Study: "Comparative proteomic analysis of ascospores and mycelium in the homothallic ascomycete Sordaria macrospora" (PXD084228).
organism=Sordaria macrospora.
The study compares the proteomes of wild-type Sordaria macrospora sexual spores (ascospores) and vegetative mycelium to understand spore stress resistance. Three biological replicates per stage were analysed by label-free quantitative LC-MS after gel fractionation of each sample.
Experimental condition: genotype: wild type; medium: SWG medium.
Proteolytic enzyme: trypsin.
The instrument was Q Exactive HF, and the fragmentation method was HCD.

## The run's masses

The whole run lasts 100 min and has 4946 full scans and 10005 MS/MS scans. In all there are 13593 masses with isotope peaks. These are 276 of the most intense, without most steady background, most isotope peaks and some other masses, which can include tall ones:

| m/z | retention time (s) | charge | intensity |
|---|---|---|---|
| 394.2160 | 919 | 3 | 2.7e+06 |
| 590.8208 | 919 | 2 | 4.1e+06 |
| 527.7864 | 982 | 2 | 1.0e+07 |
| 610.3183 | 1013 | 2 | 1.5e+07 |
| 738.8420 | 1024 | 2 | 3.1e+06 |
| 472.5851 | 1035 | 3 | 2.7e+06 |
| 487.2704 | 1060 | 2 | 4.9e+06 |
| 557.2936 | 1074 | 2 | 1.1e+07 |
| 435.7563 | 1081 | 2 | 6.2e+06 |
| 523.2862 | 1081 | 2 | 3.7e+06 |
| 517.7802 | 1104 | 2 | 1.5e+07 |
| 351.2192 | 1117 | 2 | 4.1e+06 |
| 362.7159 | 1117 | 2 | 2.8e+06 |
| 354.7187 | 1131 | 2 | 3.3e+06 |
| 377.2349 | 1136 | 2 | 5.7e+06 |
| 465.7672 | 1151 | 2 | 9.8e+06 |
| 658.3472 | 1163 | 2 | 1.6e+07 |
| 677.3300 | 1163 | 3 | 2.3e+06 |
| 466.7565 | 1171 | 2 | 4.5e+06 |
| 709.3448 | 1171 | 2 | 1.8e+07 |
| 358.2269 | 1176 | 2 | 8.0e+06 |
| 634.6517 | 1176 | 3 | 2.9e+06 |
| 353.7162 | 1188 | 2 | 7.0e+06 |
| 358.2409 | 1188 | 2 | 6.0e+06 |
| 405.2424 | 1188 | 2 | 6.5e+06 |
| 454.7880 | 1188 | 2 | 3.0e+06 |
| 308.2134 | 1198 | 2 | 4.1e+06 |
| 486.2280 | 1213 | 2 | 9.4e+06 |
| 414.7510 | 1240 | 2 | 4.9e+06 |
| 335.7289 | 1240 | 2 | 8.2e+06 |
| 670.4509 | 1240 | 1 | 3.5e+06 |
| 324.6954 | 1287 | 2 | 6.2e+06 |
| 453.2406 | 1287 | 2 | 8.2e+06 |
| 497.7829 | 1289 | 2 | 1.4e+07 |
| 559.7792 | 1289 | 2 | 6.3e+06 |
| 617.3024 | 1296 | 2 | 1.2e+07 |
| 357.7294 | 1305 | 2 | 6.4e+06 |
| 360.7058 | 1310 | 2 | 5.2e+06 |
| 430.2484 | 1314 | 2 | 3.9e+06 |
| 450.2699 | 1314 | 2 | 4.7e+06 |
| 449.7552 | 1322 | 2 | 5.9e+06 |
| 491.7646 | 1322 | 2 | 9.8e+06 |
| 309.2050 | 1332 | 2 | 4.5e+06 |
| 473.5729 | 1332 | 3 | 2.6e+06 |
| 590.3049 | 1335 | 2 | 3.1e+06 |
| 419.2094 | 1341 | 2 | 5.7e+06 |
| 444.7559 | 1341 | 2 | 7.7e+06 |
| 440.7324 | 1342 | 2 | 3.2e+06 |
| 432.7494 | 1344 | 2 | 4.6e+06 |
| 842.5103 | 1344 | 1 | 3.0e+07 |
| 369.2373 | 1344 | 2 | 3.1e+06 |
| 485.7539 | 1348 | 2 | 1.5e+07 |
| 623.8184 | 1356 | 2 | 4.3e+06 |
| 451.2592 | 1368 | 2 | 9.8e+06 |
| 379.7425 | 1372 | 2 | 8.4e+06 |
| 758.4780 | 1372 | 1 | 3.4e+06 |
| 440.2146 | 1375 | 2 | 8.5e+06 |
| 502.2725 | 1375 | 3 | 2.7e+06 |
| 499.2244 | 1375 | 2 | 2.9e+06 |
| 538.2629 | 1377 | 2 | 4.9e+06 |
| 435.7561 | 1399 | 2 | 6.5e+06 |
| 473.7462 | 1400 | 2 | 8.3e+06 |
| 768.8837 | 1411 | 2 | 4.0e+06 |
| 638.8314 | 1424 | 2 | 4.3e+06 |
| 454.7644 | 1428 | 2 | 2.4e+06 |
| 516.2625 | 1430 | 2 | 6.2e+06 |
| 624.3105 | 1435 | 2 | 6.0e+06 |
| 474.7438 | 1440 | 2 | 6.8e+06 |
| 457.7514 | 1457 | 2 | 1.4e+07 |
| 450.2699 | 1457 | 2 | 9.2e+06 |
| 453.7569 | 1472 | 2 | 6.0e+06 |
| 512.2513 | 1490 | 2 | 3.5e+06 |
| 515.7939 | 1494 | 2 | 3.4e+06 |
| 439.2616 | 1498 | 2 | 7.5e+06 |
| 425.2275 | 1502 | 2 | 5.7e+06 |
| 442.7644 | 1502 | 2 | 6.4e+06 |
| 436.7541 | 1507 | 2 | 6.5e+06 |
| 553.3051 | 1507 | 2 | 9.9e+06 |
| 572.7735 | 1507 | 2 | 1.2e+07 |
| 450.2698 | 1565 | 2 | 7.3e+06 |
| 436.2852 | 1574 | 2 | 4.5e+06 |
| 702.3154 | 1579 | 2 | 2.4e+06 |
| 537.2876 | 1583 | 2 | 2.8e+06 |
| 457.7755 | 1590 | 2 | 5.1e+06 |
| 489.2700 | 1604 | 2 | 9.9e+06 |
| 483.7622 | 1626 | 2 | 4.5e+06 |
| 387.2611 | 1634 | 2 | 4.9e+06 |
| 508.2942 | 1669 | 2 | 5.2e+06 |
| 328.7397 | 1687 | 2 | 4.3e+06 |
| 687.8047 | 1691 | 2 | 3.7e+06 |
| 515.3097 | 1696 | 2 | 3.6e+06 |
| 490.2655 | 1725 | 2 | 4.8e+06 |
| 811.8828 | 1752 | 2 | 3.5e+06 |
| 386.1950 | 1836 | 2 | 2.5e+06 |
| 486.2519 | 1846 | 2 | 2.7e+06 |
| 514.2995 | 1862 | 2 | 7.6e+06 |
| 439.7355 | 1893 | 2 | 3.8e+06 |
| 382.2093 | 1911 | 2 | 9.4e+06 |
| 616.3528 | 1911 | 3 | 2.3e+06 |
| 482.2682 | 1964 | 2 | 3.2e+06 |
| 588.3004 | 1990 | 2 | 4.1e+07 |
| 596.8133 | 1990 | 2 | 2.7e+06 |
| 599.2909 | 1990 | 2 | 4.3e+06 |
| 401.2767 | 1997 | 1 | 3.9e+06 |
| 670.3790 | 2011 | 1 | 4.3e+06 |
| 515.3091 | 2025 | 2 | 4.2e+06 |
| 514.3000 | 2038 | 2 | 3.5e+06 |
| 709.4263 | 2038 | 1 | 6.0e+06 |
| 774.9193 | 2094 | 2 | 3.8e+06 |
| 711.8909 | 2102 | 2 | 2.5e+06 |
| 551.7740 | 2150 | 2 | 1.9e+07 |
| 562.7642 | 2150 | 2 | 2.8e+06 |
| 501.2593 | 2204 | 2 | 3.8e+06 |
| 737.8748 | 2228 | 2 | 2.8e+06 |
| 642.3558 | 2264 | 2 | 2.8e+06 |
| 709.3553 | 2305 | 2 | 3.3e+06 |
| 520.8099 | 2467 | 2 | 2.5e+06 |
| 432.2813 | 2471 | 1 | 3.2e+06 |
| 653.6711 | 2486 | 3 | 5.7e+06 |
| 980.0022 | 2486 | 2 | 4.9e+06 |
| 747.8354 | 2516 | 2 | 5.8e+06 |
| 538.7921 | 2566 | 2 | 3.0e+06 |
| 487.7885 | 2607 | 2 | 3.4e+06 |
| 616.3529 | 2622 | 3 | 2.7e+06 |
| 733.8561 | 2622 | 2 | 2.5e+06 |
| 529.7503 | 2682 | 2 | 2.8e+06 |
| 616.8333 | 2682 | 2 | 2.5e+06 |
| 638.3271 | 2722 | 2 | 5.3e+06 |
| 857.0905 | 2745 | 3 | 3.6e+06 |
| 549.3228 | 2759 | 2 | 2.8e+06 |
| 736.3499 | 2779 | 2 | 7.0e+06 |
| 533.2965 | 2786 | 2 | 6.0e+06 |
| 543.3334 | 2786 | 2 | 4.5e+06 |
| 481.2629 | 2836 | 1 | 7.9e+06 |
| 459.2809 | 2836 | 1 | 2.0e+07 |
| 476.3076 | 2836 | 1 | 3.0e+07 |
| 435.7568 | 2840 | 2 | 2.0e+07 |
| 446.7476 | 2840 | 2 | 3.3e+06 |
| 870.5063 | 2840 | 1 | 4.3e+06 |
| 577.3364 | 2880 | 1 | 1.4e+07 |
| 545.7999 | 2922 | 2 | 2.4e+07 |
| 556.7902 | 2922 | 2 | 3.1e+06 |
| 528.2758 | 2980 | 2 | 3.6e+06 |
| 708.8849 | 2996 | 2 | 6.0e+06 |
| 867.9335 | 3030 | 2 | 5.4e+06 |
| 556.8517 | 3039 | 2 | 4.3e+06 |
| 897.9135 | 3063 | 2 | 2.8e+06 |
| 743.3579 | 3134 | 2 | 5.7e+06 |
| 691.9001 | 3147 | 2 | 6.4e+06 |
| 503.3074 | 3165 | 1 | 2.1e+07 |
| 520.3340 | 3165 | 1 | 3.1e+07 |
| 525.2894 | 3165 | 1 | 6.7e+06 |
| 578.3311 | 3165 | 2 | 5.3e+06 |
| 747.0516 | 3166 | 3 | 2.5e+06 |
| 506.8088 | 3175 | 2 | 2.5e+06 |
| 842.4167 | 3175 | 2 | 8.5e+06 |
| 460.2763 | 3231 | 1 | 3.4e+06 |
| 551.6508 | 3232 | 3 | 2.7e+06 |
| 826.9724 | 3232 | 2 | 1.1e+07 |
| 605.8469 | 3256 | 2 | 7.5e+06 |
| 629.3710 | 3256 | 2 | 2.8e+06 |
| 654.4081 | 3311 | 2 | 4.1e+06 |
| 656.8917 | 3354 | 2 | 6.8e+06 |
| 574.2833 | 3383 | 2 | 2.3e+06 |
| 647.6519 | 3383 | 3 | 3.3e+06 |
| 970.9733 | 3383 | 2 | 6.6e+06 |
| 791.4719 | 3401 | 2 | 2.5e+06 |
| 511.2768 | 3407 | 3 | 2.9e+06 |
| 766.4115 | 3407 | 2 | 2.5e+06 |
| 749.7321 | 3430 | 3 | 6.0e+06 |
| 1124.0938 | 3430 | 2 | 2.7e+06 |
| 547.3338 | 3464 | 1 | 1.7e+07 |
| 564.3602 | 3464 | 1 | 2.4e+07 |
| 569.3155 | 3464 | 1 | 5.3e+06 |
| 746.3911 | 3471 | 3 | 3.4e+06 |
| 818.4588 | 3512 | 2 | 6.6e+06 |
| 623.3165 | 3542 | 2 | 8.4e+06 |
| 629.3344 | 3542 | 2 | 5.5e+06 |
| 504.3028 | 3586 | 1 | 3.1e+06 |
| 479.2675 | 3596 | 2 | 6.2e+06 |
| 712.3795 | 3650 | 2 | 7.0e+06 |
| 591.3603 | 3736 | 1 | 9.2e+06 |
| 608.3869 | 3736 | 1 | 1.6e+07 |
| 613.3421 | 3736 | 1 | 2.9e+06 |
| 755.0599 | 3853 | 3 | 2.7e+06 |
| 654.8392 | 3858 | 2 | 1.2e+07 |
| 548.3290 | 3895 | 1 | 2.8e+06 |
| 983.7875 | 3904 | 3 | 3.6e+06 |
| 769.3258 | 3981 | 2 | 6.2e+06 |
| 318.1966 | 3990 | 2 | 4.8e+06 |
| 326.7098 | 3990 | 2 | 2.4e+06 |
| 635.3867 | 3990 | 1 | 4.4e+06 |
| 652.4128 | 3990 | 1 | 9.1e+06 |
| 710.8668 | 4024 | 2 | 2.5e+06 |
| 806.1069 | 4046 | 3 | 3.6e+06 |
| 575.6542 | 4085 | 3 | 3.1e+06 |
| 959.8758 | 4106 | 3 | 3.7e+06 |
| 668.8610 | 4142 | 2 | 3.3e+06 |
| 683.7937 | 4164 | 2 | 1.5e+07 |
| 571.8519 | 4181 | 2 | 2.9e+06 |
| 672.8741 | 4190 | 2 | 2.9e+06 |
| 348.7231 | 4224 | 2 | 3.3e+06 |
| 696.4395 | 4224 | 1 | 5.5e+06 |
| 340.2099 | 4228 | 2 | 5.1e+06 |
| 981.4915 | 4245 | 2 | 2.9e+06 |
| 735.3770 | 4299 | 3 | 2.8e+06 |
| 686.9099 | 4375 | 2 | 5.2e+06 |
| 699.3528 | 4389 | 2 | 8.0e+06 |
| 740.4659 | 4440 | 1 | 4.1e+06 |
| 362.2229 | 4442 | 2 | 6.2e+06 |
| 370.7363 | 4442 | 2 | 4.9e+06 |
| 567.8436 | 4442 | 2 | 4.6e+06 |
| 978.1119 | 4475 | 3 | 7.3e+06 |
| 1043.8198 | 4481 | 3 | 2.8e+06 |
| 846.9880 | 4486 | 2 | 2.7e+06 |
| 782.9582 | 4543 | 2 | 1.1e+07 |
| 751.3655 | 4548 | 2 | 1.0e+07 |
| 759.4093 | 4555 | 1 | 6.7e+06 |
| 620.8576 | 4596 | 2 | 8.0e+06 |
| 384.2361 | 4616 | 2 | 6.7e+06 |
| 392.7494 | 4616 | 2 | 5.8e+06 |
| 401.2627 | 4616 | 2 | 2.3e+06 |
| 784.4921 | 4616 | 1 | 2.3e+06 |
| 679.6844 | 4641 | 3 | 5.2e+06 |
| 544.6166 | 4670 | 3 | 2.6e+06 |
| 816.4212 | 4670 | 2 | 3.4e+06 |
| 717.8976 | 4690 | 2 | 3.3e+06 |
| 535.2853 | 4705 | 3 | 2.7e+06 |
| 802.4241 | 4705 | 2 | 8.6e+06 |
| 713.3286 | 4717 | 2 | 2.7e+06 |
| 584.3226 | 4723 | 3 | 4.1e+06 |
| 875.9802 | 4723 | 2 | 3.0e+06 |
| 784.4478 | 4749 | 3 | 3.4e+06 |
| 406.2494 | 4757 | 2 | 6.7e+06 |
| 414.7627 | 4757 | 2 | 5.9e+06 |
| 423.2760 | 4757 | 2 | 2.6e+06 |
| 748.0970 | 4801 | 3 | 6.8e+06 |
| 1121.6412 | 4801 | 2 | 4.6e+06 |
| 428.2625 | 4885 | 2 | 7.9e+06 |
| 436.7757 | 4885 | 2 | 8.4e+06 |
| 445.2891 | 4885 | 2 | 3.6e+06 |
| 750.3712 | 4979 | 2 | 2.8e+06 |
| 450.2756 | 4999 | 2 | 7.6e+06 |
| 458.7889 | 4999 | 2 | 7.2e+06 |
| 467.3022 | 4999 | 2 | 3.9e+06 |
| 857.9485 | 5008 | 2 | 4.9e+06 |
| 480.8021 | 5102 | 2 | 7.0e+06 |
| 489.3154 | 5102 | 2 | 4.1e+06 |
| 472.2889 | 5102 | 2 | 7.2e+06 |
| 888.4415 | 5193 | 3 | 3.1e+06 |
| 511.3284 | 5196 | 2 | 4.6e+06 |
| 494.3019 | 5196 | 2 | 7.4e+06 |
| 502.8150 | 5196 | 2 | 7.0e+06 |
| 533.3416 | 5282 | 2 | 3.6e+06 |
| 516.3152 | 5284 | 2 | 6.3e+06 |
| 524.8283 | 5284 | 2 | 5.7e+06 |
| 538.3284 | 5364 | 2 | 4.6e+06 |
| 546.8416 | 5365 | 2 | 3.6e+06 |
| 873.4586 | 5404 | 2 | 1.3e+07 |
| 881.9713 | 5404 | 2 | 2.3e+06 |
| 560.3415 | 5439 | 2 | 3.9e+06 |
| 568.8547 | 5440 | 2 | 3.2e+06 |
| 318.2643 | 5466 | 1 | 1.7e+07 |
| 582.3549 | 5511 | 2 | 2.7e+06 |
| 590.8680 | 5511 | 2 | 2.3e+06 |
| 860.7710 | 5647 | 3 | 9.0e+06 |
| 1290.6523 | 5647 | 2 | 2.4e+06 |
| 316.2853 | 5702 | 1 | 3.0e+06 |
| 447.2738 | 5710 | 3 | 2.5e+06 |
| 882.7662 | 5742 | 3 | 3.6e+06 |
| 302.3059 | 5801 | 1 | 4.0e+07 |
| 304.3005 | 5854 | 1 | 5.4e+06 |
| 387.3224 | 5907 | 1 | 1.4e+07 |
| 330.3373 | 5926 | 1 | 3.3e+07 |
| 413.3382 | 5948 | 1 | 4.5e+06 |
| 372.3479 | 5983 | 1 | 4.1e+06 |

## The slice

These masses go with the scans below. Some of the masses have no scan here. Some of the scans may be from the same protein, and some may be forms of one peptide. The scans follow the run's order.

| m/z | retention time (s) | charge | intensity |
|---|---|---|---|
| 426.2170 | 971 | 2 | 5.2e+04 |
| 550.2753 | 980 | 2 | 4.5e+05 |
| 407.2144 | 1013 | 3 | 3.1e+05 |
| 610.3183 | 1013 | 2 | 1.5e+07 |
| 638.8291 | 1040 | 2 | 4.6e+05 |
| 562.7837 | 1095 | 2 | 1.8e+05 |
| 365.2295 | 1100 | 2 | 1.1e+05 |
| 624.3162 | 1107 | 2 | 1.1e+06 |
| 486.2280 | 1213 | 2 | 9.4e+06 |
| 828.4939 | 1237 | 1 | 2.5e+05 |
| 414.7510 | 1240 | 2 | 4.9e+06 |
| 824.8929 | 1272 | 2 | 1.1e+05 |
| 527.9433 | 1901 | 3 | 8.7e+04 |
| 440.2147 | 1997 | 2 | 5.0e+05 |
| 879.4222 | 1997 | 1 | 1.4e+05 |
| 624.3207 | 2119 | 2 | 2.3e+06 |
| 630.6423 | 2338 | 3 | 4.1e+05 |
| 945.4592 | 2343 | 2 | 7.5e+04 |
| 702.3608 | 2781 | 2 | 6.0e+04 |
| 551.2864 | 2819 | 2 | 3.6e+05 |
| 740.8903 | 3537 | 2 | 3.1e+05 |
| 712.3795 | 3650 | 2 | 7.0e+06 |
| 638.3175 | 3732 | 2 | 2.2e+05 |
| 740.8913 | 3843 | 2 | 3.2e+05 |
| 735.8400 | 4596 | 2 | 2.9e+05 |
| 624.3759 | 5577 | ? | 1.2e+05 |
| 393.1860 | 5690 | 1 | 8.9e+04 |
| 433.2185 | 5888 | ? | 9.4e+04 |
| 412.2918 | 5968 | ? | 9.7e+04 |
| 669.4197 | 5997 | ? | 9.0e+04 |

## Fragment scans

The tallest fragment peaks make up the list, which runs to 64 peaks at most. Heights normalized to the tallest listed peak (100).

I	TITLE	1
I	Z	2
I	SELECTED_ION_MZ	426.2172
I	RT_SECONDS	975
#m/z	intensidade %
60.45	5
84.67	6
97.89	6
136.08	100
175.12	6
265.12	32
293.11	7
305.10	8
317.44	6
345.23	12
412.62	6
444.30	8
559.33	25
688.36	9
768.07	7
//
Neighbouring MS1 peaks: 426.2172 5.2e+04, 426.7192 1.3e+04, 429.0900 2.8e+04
Top hit: YEDVVAR
Certainty: confident, 99%
Fragment assignments:
y1 175.12
y3 345.23
y4 444.30
y5 559.33
y6 688.36
b2 293.11
a2 265.12
Imm-Y 136.08

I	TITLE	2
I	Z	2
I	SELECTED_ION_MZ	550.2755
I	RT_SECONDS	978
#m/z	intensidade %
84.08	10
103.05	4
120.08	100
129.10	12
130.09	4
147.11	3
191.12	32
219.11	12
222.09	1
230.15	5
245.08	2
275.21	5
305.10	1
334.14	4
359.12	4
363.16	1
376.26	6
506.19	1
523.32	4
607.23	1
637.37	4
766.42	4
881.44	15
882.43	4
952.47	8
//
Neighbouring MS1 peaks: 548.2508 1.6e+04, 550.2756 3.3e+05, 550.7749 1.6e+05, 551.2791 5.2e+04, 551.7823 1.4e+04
Top hit: FADENFTKK
Certainty: confident, 99%
Fragment assignments:
y1 147.11
y2 275.21
y3 376.26
y4 523.32
y5 637.37
y6 766.42
y7 881.44
y8 952.47
b2 219.11
b3 334.14
y1-H2O 129.10
y1-NH3 130.09
a2 191.12
int(TK) 230.15
int(DE) 245.08
int(DEN) 359.12
int(NFT) 363.16
int(DENF) 506.19
Imm-K-NH3 84.08
Imm-F 120.08

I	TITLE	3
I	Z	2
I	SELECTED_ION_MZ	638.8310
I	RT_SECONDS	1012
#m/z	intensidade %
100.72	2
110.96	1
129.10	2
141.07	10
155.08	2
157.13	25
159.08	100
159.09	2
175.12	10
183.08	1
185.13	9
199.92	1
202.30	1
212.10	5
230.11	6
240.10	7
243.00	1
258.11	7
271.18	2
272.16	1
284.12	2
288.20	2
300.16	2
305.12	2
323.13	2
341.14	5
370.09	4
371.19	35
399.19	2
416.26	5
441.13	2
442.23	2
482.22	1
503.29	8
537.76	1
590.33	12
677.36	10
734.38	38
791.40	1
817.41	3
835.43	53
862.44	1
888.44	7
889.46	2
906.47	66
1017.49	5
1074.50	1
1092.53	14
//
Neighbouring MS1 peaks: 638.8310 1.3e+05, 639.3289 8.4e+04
Top hit: ALE[Carbamidomethyl]ATGSSSGAIR
Certainty: fairly confident, 90%
Fragment assignments:
y1 175.12
y2 288.20
y4 416.26
y5 503.29
y6 590.33
y7 677.36
y8 734.38
y9 835.43
y10 906.47
y11 1092.53
b2 185.13
b3 371.19
b4 442.23
y2-NH3 271.18
y9-H2O 817.41
y10-H2O 888.44
y11-H2O^2+ 537.76
a2 157.13
int(TG-H2O) 141.07
int(TG) 159.08
int(ATG-H2O) 212.10
int(ATG) 230.11
int(E[Carbamidomethyl]A-H2O) 240.10
int(E[Carbamidomethyl]A) 258.11
int(LE[Carbamidomethyl]-CO) 272.16
int(LE[Carbamidomethyl]) 300.16

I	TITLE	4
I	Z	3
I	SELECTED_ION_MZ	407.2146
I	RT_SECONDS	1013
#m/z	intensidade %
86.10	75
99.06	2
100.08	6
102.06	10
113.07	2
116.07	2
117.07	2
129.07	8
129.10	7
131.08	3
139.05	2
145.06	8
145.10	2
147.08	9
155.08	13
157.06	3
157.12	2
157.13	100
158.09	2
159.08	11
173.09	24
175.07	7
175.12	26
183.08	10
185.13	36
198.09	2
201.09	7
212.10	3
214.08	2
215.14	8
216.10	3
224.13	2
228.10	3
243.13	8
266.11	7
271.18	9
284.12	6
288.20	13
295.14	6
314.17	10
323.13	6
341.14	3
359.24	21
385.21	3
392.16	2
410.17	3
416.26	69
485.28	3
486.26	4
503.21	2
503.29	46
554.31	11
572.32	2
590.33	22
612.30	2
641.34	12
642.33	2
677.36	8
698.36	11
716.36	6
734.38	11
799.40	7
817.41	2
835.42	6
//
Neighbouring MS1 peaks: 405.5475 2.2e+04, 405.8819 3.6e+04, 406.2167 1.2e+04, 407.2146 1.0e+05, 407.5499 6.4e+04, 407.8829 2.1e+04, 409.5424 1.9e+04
Relative to scan 3, the neutral mass is about 57.03 Da lighter. The peaks in common include that scan's y1, y2, y4, y5, y6, y7, y8 and y9. Moved by the same mass: that scan's b3 to 314.17, b4 to 385.21.
Top hit: ALEATGSSSGAIR
Certainty: confident, 99%
Fragment assignments:
y1 175.12
y2 288.20
y3 359.24
y4 416.26
y5 503.29
y6 590.33
y7 677.36
y8 734.38
y9 835.42
b2 185.13
b3 314.17
b4 385.21
y1-NH3 158.09
y2-NH3 271.18
y5-H2O 485.28
y6-H2O 572.32
y8-H2O 716.36
y9-H2O 817.41
b7-H2O 612.30
a2 157.13
int(GS-CO) 117.07
int(GA) 129.07
int(TG-CO) 131.08
int(GS) 145.06
int(AT-CO) 145.10
int(SS-CO) 147.08
int(AT-H2O) 155.08
int(SS-H2O) 157.06
int(TG) 159.08
int(AT) 173.09
int(SS) 175.07
int(EA-H2O) 183.08
int(SGA-H2O) 198.09
int(EA) 201.09
int(LE-CO) 215.14
int(SGA) 216.10
int(LE) 243.13
Imm-L/I 86.10
Imm-E 102.06

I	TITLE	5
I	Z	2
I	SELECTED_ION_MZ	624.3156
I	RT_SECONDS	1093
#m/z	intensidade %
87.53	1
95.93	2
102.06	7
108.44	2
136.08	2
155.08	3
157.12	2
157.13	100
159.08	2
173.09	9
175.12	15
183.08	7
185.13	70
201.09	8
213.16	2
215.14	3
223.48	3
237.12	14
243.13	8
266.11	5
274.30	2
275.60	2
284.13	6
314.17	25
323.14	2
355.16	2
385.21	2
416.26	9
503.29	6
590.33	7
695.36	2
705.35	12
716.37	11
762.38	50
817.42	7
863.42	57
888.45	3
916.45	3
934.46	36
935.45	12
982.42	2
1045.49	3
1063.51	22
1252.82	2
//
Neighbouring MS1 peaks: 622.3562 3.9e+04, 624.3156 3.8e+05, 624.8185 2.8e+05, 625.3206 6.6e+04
Relative to scan 4, this peptide measures about 27.99 Da heavier. Recurring here: scan 4's b2, b3, b4, y1, y4, y5 and y6. Moved by the same mass: that scan's y7 to 705.35, y8 to 762.38, y9 to 863.42.
Top hit: ALEATGS[Formyl]SSGAIR
Certainty: fairly confident, 90%
Fragment assignments:
y1 175.12
y4 416.26
y5 503.29
y6 590.33
y7 705.35
y8 762.38
y9 863.42
y10 934.46
y11 1063.51
b2 185.13
b3 314.17
b4 385.21
y10-H2O 916.45
y11-H2O 1045.49
a2 157.13
int(AT-H2O) 155.08
int(TG) 159.08
int(AT) 173.09
int(EA-H2O) 183.08
int(EA) 201.09
int(LE-CO) 215.14
int(LE) 243.13
Imm-E 102.06

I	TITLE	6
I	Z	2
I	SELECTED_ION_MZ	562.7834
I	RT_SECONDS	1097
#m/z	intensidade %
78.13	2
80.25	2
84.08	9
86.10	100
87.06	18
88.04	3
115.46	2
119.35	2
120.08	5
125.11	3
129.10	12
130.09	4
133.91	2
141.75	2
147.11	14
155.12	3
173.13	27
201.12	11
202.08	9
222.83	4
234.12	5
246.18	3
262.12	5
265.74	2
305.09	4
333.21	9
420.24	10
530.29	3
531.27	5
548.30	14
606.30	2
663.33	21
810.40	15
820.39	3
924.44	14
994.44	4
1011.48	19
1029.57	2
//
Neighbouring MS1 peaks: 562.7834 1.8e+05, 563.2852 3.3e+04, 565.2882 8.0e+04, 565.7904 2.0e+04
Top hit: LSNFDQSSVK
Certainty: confident, 99%
Fragment assignments:
y1 147.11
y2 246.18
y3 333.21
y4 420.24
y5 548.30
y6 663.33
y7 810.40
y8 924.44
y9 1011.48
b2 201.12
y1-H2O 129.10
y1-NH3 130.09
y5-H2O 530.29
y5-NH3 531.27
y9-NH3 994.44
a2 173.13
int(SN) 202.08
int(NF-CO) 234.12
int(NF) 262.12
Imm-K-NH3 84.08
Imm-L/I 86.10
Imm-N 87.06
Imm-D 88.04
Imm-F 120.08

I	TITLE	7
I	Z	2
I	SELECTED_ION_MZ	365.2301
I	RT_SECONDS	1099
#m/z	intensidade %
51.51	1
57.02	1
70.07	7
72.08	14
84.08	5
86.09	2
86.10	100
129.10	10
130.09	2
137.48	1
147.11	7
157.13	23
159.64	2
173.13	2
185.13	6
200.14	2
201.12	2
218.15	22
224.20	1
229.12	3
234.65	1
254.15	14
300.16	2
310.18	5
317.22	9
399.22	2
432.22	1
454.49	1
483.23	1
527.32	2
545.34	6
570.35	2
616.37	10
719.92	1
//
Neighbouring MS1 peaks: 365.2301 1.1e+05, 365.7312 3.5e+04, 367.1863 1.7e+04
Top hit: LAS[Formyl]IVAK
Certainty: fairly confident, 90%
Fragment assignments:
y1 147.11
y2 218.15
y3 317.22
y5 545.34
y6 616.37
b2 185.13
b3 300.16
y1-H2O 129.10
y1-NH3 130.09
y2-H2O 200.14
y2-NH3 201.12
y5-H2O 527.32
a2 157.13
int(S[Formyl]I) 229.12
int(AS[Formyl]IV) 399.22
Imm-V 72.08
Imm-K-NH3 84.08
Imm-L/I 86.10

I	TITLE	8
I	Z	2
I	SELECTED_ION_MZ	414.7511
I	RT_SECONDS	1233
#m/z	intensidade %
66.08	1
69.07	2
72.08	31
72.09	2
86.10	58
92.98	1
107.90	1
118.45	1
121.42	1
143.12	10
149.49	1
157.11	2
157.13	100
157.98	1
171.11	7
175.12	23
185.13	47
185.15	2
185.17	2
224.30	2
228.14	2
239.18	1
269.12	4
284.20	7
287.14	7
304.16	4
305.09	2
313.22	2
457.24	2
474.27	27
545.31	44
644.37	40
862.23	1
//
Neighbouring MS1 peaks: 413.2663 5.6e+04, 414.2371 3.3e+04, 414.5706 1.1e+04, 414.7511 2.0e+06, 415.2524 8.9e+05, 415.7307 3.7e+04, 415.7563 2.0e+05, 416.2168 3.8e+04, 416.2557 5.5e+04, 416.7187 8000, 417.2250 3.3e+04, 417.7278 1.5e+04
Top hit: AIVQLER
Certainty: fairly confident, 85%
Fragment assignments:
y1 175.12
y2 304.16
y4 545.31
y5 644.37
b2 185.13
b3 284.20
y2-NH3 287.14
a2 157.13
int(VQ) 228.14
Imm-V 72.08
Imm-L/I 86.10

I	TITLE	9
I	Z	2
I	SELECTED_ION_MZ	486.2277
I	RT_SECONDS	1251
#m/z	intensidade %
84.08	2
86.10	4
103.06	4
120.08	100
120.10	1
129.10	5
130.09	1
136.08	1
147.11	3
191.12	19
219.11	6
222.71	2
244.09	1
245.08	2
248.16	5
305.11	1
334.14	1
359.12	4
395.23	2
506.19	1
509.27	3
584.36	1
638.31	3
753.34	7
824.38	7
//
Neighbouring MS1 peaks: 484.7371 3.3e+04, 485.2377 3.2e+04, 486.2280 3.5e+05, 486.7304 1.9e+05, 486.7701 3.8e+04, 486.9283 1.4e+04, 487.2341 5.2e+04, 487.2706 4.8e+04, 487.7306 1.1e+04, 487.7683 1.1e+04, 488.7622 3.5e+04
Against scan 2, this peptide measures about 128.10 Da lighter. Shared peaks include scan 2's b2, b3 and y1. Moved by the same mass: scan 2's y3 to 248.16 (y2 here), y4 to 395.23 (y3 here), y5 to 509.27 (y4 here), y6 to 638.31 (y5 here), y7 to 753.34 (y6 here).
Top hit: FADENFTK
Certainty: confident, 99%
Fragment assignments:
y1 147.11
y2 248.16
y3 395.23
y4 509.27
y5 638.31
y6 753.34
y7 824.38
b2 219.11
b3 334.14
y1-H2O 129.10
y1-NH3 130.09
a2 191.12
int(EN) 244.09
int(DE) 245.08
int(DEN) 359.12
int(DENF) 506.19
Imm-K-NH3 84.08
Imm-F 120.08

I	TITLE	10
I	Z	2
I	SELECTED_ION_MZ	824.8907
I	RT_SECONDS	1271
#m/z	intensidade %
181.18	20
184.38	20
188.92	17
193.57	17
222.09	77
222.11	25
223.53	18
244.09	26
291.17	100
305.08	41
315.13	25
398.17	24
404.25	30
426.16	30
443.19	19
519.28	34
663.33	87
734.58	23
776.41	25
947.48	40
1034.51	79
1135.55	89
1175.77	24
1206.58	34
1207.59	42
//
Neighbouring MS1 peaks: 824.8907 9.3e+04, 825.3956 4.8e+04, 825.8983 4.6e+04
Top hit: GAANEATSGNLGSDISGK
Certainty: confident, 99%
Fragment assignments:
y3 291.17
y4 404.25
y5 519.28
y7 663.33
y8 776.41
y10 947.48
y11 1034.51
y12 1135.55
y13 1206.58
b5 443.19
b5-NH3 426.16
int(NE) 244.09
int(ANE) 315.13

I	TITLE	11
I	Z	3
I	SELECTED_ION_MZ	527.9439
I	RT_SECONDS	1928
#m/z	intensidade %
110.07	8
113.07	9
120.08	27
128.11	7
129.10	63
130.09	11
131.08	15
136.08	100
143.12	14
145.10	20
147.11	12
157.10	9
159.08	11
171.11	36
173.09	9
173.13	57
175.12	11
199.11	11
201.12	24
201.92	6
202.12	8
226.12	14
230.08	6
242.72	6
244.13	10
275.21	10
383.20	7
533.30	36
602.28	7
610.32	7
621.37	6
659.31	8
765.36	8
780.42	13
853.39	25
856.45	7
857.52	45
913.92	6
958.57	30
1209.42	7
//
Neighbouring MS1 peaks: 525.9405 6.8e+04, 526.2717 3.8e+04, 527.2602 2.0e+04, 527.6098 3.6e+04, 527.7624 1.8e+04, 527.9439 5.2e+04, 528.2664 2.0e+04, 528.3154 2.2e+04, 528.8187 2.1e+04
Top hit: none found

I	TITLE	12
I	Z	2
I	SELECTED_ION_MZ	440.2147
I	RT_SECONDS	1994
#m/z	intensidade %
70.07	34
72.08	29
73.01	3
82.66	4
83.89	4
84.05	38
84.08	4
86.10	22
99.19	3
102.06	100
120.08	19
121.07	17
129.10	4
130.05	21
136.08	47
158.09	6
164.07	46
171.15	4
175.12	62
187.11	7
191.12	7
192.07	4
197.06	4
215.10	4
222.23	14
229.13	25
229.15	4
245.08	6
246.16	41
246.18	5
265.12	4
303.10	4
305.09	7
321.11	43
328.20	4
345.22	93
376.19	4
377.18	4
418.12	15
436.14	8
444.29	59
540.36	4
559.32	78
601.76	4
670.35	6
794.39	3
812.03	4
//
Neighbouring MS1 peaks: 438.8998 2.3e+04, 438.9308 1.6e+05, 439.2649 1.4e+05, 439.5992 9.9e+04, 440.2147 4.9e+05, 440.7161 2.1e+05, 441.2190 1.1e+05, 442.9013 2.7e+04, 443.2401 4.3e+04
Relative to scan 1, this peptide measures about 28.00 Da heavier. Shared peaks include that scan's y1, y3, y4 and y5. Moved by the same mass: scan 1's b2 to 321.11.
Top hit: [Formyl]-YEDVVAR
Certainty: fairly confident, 90%
Fragment assignments:
y1 175.12
y2 246.16
y3 345.22
y4 444.29
y5 559.32
b1 192.07
b2 321.11
b3 436.14
y1-NH3 158.09
y2-NH3 229.13
y3-NH3 328.20
y6-H2O 670.35
b2-H2O 303.10
b3-H2O 418.12
a1 164.07
int(DV-CO) 187.11
int(DV) 215.10
int(ED) 245.08
Imm-V 72.08
Imm-E-H2O 84.05
Imm-E 102.06
Imm-Y 136.08

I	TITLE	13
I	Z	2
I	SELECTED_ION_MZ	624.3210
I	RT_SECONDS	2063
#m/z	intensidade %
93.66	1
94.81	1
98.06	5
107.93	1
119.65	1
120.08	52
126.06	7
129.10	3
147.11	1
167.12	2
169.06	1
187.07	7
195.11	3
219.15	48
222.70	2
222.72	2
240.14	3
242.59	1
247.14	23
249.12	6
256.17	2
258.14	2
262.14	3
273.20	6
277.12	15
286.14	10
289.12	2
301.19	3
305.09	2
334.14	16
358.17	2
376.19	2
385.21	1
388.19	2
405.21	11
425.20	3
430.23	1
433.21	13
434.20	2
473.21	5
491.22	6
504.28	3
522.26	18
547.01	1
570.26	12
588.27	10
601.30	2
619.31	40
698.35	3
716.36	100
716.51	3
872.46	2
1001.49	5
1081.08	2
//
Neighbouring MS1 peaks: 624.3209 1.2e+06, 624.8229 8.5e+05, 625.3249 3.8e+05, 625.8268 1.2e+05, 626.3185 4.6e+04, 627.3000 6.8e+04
Top hit: VFEGVPPPYDK
Certainty: confident, 99%
Fragment assignments:
y1 147.11
y2 262.14
y3 425.20
y4 522.26
y5 619.31
y6 716.36
y8 872.46
y9 1001.49
b2 247.14
b3 376.19
b4 433.21
y1-H2O 129.10
y5-H2O 601.30
y6-H2O 698.35
a2 219.15
a4 405.21
int(PP-CO) 167.12
int(EG-H2O) 169.06
int(EG) 187.07
int(PP) 195.11
int(FE-CO) 249.12
int(FE) 277.12
int(EGV) 286.14
int(FEG) 334.14
int(PPYD) 473.21
int(PPPYD) 570.26
Imm-F 120.08

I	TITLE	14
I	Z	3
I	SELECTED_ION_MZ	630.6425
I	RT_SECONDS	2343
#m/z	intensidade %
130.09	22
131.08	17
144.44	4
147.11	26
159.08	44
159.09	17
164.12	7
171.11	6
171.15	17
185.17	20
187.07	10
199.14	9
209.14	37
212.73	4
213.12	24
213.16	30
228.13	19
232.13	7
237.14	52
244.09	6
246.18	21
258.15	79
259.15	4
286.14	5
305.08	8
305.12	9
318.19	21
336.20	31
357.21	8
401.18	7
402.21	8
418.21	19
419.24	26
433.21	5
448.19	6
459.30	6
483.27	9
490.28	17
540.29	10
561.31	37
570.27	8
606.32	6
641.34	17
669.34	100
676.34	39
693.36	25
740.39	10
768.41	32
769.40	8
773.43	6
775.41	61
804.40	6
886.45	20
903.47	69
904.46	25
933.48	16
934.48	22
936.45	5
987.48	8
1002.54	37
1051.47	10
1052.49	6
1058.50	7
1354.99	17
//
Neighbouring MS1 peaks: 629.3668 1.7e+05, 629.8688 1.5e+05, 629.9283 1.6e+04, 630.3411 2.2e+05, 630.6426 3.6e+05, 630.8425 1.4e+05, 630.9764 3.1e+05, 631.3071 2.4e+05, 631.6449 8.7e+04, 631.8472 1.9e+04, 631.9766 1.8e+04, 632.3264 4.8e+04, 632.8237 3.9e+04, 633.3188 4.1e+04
Top hit: HVVFGEVADDQSM[Oxidation]NVVK
Certainty: confident, 99%
Fragment assignments:
y1 147.11
y2 246.18
y4 459.30
y5 606.32
y6 693.36
y8 936.45
y9 1051.47
b2 237.14
b3 336.20
b4 483.27
b5 540.29
b6 669.34
b7 768.41
y1-NH3 130.09
y6-NH3 676.34
y7-NH3 804.40
y7-H2O^2+ 402.21
y9-CH4SO 987.48
b3-H2O 318.19
a2 209.14
int(GEV) 286.14
int(VFGE) 433.21
int(SM[Oxidation]NV) 448.19
Probably co-isolated: SAVVQVDAAPFR (2+), giving b2 159.08, b3 258.15, b4 357.21, y3 419.24, y4 490.28, y5 561.31, y7 775.41, y8 903.47, y9 1002.54

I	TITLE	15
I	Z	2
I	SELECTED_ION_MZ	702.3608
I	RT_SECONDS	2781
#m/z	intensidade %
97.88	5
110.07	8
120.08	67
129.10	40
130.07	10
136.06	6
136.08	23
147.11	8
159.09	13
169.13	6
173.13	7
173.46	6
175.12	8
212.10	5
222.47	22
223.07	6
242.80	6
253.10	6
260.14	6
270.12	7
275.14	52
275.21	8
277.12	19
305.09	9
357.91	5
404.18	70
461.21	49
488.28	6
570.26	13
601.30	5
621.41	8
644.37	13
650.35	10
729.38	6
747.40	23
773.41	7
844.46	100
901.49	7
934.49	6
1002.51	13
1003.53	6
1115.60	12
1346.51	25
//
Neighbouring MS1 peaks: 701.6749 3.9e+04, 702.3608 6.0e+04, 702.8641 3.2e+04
Top hit: [Formyl]-VFEGVPPPYDKK
Certainty: fairly confident, 90%
Fragment assignments:
y1 147.11
y2 275.21
y5 650.35
y6 747.40
y7 844.46
b2 275.14
b3 404.18
b4 461.21
y1-H2O 129.10
int(FE) 277.12
int(PPPYD) 570.26
int(PPYDK) 601.30
Imm-F 120.08
Imm-Y 136.08

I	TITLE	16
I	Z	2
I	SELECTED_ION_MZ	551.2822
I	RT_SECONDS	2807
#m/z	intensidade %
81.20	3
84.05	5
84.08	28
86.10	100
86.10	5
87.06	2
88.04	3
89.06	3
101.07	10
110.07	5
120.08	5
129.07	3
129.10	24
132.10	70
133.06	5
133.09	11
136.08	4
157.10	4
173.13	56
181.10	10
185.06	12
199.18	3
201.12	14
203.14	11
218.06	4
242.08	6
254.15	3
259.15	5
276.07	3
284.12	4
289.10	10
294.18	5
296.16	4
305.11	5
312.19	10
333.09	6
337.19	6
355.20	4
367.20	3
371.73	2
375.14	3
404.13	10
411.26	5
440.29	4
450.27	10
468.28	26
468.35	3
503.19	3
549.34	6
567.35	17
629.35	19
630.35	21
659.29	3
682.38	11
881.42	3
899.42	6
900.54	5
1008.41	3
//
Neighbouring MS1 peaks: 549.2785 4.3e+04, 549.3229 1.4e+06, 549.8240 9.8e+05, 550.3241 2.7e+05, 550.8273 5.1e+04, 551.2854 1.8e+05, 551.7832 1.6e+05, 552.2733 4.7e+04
Top hit: [Formyl]-KPTIVDC[Carbamidomethyl]GAL
Certainty: fairly confident, 85%
Fragment assignments:
y1 132.10
y2 203.14
b1 157.10
b2 254.15
b3 355.20
b4 468.28
b5 567.35
b6 682.38
b3-H2O 337.19
b4-H2O 450.27
b5-H2O 549.34
b8-H2O 881.42
a1 129.10
a4 440.29
int(GA-CO) 101.07
int(GA) 129.07
int(C[Carbamidomethyl]G) 218.06
int(DC[Carbamidomethyl]) 276.07
int(C[Carbamidomethyl]GA) 289.10
int(PTI-H2O) 294.18
int(PTI) 312.19
int(DC[Carbamidomethyl]G) 333.09
int(DC[Carbamidomethyl]GA) 404.13
int(PTIV) 411.26
Imm-K-NH3 84.08
Imm-L/I 86.10
Imm-D 88.04

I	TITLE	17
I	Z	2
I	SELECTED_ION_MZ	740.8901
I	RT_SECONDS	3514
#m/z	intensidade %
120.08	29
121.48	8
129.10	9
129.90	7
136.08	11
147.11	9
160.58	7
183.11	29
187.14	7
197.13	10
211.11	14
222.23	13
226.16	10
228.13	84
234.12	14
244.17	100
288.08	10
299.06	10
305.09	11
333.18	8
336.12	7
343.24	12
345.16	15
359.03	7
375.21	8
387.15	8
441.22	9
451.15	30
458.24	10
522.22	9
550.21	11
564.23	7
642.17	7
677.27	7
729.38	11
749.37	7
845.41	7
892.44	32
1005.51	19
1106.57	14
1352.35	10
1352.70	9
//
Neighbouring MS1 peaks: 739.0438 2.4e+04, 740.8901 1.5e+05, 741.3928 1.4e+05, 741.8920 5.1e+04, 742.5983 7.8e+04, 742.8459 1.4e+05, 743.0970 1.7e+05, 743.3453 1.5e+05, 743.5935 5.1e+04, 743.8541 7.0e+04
Top hit: INFTLYDD[Carbamidomethyl]VVPK
Certainty: tentative, 40%
Runners-up: INFTLYD[Carbamidomethyl]DVVPK [doubtful, 35%]
Positional isomers that this scan does not fully resolve.
Fragment assignments (top candidate):
y1 147.11
y2 244.17
y3 343.24
y6 729.38
y7 892.44
y8 1005.51
y9 1106.57
b2 228.13
b3 375.21
y1-H2O 129.10
y2-H2O 226.16
b2-NH3 211.11
b4-H2O 458.24
int(VP) 197.13
int(DD[Carbamidomethyl]) 288.08
int(DD[Carbamidomethyl]V) 387.15
int(YDD[Carbamidomethyl]) 451.15
int(YDD[Carbamidomethyl]V) 550.21
int(LYDD[Carbamidomethyl]) 564.23
Imm-F 120.08
Imm-Y 136.08

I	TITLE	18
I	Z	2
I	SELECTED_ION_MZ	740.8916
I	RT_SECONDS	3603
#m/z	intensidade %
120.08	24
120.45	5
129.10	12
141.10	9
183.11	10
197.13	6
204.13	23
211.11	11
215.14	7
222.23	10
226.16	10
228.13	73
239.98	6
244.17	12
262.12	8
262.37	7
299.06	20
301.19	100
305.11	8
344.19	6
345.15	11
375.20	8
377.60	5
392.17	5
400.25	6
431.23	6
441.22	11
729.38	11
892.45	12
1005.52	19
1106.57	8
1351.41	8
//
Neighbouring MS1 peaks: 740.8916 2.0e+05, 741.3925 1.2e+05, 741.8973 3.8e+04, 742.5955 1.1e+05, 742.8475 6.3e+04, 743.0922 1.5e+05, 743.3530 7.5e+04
Top hit: unknown

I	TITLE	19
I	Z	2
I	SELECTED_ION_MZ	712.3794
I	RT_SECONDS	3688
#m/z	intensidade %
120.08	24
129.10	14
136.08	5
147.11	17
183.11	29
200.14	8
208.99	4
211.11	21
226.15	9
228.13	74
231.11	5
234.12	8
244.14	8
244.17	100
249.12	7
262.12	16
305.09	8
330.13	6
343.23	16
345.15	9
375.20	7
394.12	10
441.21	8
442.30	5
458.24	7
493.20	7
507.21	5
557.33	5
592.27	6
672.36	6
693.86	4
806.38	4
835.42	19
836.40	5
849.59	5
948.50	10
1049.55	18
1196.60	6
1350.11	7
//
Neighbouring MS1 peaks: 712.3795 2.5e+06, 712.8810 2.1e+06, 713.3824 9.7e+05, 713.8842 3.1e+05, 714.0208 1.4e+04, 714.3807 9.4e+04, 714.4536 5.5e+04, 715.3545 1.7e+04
Top hit: INFTLYDDVVPK
Certainty: confident, 99%
Fragment assignments:
y1 147.11
y2 244.17
y3 343.23
y4 442.30
y5 557.33
y6 672.36
y7 835.42
y8 948.50
y9 1049.55
y10 1196.60
b2 228.13
b3 375.20
y1-H2O 129.10
y2-H2O 226.15
b2-NH3 211.11
b4-H2O 458.24
a2 200.14
int(FT-H2O) 231.11
int(NF-CO) 234.12
int(FT) 249.12
int(NF) 262.12
int(DDV) 330.13
int(YDD) 394.12
int(LYDD) 507.21
Imm-F 120.08
Imm-Y 136.08

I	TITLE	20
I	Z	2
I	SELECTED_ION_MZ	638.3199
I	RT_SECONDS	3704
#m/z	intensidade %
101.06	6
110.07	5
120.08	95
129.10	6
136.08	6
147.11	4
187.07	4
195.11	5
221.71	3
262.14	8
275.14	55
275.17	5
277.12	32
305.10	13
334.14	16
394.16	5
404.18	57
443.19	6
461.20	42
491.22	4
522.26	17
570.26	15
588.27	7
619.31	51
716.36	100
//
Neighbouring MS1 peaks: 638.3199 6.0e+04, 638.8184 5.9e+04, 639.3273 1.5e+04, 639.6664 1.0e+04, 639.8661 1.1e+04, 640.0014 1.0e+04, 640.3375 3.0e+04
Compared with scan 13, this peptide measures about 28.00 Da heavier. The peaks in common include scan 13's y1, y2, y4, y5 and y6. Shifted by that mass: that scan's b2 to 275.14, b3 to 404.18, b4 to 461.20.
Top hit: [Formyl]-VFEGVPPPYDK
Certainty: fairly confident, 90%
Fragment assignments:
y1 147.11
y2 262.14
y4 522.26
y5 619.31
y6 716.36
b2 275.14
b3 404.18
b4 461.20
y1-H2O 129.10
b4-H2O 443.19
int(EG) 187.07
int(PP) 195.11
int(FE) 277.12
int(FEG) 334.14
int(PPPYD) 570.26
Imm-F 120.08
Imm-Y 136.08

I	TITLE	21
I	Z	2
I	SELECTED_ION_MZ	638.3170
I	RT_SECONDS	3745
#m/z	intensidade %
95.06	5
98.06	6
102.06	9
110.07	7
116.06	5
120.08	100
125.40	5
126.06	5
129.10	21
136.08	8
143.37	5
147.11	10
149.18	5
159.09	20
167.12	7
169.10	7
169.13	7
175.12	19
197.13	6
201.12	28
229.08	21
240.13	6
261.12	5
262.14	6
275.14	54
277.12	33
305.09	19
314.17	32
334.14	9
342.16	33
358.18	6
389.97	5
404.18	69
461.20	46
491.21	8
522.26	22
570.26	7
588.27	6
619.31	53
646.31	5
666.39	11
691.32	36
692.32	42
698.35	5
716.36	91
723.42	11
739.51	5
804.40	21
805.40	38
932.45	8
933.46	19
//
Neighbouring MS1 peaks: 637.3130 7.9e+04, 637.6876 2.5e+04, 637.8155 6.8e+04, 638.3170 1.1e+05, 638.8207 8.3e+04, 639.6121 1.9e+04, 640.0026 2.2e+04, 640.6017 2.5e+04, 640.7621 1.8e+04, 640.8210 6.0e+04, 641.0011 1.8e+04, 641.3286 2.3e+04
Same precursor as scan 20. Shared peaks include scan 20's b2, b3, b4, y1, y2, y4, y5 and y6.
Top hit: [Formyl]-VFEGVPPPYDK
Certainty: fairly confident, 90%
Fragment assignments:
y1 147.11
y2 262.14
y4 522.26
y5 619.31
y6 716.36
b2 275.14
b3 404.18
b4 461.20
y1-H2O 129.10
y6-H2O 698.35
int(VP-CO) 169.13
int(VP) 197.13
int(FE) 277.12
int(FEG) 334.14
int(PPPYD) 570.26
Imm-E 102.06
Imm-F 120.08
Imm-Y 136.08

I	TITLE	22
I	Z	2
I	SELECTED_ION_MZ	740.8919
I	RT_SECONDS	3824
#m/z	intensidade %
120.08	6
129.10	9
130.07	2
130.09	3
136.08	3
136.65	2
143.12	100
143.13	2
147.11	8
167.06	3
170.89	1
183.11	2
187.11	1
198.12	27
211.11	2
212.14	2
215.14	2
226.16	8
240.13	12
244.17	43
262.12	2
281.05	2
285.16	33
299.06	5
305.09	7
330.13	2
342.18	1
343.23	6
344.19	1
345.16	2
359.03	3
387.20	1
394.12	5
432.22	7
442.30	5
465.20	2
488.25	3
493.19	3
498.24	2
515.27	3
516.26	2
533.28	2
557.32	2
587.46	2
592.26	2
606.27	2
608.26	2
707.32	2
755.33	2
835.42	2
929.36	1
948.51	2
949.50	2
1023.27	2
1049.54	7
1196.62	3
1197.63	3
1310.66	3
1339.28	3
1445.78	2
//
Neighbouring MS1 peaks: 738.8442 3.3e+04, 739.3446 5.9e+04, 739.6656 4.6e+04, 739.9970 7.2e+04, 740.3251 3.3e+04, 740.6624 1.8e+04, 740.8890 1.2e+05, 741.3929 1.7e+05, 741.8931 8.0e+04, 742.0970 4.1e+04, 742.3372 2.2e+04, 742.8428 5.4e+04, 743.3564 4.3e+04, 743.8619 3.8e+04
Against scan 19, this peptide measures about 57.02 Da heavier. Shared peaks include scan 19's y2, y3, y4, y5, y7, y8, y9 and y10. Shifted by that mass: that scan's b2 to 285.16, b3 to 432.22.
Top hit: [Carbamidomethyl]-INFTLYDDVVPK
Certainty: fairly confident, 90%
Fragment assignments:
y1 147.11
y2 244.17
y3 343.23
y4 442.30
y5 557.32
y7 835.42
y8 948.51
y9 1049.54
y10 1196.62
y11 1310.66
b2 285.16
b3 432.22
b4 533.28
y1-H2O 129.10
y1-NH3 130.09
y2-H2O 226.16
b4-H2O 515.27
a1 143.12
int(TL) 215.14
int(NF) 262.12
int(DDV) 330.13
int(YDD) 394.12
int(YDDV) 493.19
Imm-F 120.08
Imm-Y 136.08

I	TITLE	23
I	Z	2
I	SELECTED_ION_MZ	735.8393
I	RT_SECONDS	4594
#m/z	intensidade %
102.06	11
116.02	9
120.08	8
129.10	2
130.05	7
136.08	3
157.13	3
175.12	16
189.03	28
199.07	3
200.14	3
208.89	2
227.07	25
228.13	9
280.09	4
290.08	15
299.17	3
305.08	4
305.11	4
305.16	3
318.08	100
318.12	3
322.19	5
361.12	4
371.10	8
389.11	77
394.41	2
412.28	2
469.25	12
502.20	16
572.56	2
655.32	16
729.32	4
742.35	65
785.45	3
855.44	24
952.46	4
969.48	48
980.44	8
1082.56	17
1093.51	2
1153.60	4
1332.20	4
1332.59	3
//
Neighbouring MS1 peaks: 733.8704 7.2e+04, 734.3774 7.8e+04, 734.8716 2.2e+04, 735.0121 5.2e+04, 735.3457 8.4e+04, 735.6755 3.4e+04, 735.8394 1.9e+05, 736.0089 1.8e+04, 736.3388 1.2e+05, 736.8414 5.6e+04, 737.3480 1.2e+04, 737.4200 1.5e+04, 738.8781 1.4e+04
Top hit: [Formyl]-C[Carbamidomethyl]EALNISGEFFR
Certainty: fairly confident, 90%
Fragment assignments:
y1 175.12
y2 322.19
y3 469.25
y5 655.32
y6 742.35
y7 855.44
y8 969.48
y9 1082.56
y10 1153.60
b1 189.03
b2 318.08
b3 389.11
b4 502.20
b6 729.32
y2-NH3 305.16
y8-NH3 952.46
b3-H2O 371.10
a2 290.08
a3 361.12
int(LN-CO) 200.14
int(LN) 228.13
int(ALN) 299.17
Imm-E 102.06
Imm-F 120.08

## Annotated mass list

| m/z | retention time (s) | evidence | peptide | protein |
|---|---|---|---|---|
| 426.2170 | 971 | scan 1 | YEDVVAR | 60S ribosomal protein L16 (A0A8S9A469) |
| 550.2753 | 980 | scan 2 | FADENFTKK | Peptidyl-prolyl cis-trans isomerase (A0A8S8ZUD7) |
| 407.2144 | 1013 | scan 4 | ALEATGSSSGAIR | Peptidyl-prolyl cis-trans isomerase (A0A8S8ZUD7) |
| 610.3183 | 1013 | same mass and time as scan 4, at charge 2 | ALEATGSSSGAIR | Peptidyl-prolyl cis-trans isomerase (A0A8S8ZUD7) |
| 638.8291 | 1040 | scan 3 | ALE[Carbamidomethyl]ATGSSSGAIR | Peptidyl-prolyl cis-trans isomerase (A0A8S8ZUD7) |
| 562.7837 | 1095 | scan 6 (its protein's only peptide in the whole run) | LSNFDQSSVK | DUF952 domain protein (A0A8S9A011) (rests on one peptide) |
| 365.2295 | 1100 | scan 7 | LAS[Formyl]IVAK | 60S ribosomal protein L16 (A0A8S9A469) |
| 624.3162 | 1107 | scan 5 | ALEATGS[Formyl]SSGAIR | Peptidyl-prolyl cis-trans isomerase (A0A8S8ZUD7) |
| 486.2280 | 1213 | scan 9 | FADENFTK | Peptidyl-prolyl cis-trans isomerase (A0A8S8ZUD7) |
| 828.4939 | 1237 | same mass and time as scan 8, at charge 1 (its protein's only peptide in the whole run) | AIVQLER | Nucleoporin (A0A8S8ZEC8) (rests on one peptide) |
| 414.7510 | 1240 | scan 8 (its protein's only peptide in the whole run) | AIVQLER | Nucleoporin (A0A8S8ZEC8) (rests on one peptide) |
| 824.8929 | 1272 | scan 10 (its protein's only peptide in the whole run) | GAANEATSGNLGSDISGK | LEA domain protein (A0A8S8ZK75) (rests on one peptide) |
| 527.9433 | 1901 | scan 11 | not assigned | - |
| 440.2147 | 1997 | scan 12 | [Formyl]-YEDVVAR | 60S ribosomal protein L16 (A0A8S9A469) |
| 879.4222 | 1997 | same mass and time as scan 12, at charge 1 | [Formyl]-YEDVVAR | 60S ribosomal protein L16 (A0A8S9A469) |
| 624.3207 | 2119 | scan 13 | VFEGVPPPYDK | 60S ribosomal protein L16 (A0A8S9A469) |
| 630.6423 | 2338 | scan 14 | HVVFGEVADDQSM[Oxidation]NVVK | Peptidyl-prolyl cis-trans isomerase (A0A8S8ZUD7) |
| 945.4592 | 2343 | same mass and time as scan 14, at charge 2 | HVVFGEVADDQSM[Oxidation]NVVK | Peptidyl-prolyl cis-trans isomerase (A0A8S8ZUD7) |
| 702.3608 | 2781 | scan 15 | [Formyl]-VFEGVPPPYDKK | 60S ribosomal protein L16 (A0A8S9A469) |
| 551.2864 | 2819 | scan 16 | [Formyl]-KPTIVDC[Carbamidomethyl]GAL | Peptidyl-prolyl cis-trans isomerase (A0A8S8ZUD7) |
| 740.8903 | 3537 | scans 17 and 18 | INFTLYDD[Carbamidomethyl]VVPK (only a guess) | Peptidyl-prolyl cis-trans isomerase (A0A8S8ZUD7), if the peptide is right |
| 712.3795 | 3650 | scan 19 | INFTLYDDVVPK | Peptidyl-prolyl cis-trans isomerase (A0A8S8ZUD7) |
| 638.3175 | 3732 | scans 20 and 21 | [Formyl]-VFEGVPPPYDK | 60S ribosomal protein L16 (A0A8S9A469) |
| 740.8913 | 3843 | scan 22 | [Carbamidomethyl]-INFTLYDDVVPK | Peptidyl-prolyl cis-trans isomerase (A0A8S8ZUD7) |
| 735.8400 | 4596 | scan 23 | [Formyl]-C[Carbamidomethyl]EALNISGEFFR | 60S ribosomal protein L16 (A0A8S9A469) |
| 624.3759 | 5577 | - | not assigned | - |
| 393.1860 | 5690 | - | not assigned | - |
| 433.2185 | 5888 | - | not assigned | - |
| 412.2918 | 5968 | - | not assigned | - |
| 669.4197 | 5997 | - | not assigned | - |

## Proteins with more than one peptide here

- Scans 1, 7, 12, 13, 15, 20, 21 and 23: 5 peptides of 60S ribosomal protein L16 (SMACR_03924, A0A8S9A469). These scans cover residues 20-26, 39-50, 106-117 and 151-157 of its 202 residues.
- Scans 2, 3, 4, 5, 9, 14, 16, 19 and 22: 6 peptides of Peptidyl-prolyl cis-trans isomerase (SMACR_01404, A0A8S8ZUD7). These scans cover residues 75-86, 138-146, 181-210 and 214-223 of its 223 residues. Scan 17 may belong here too.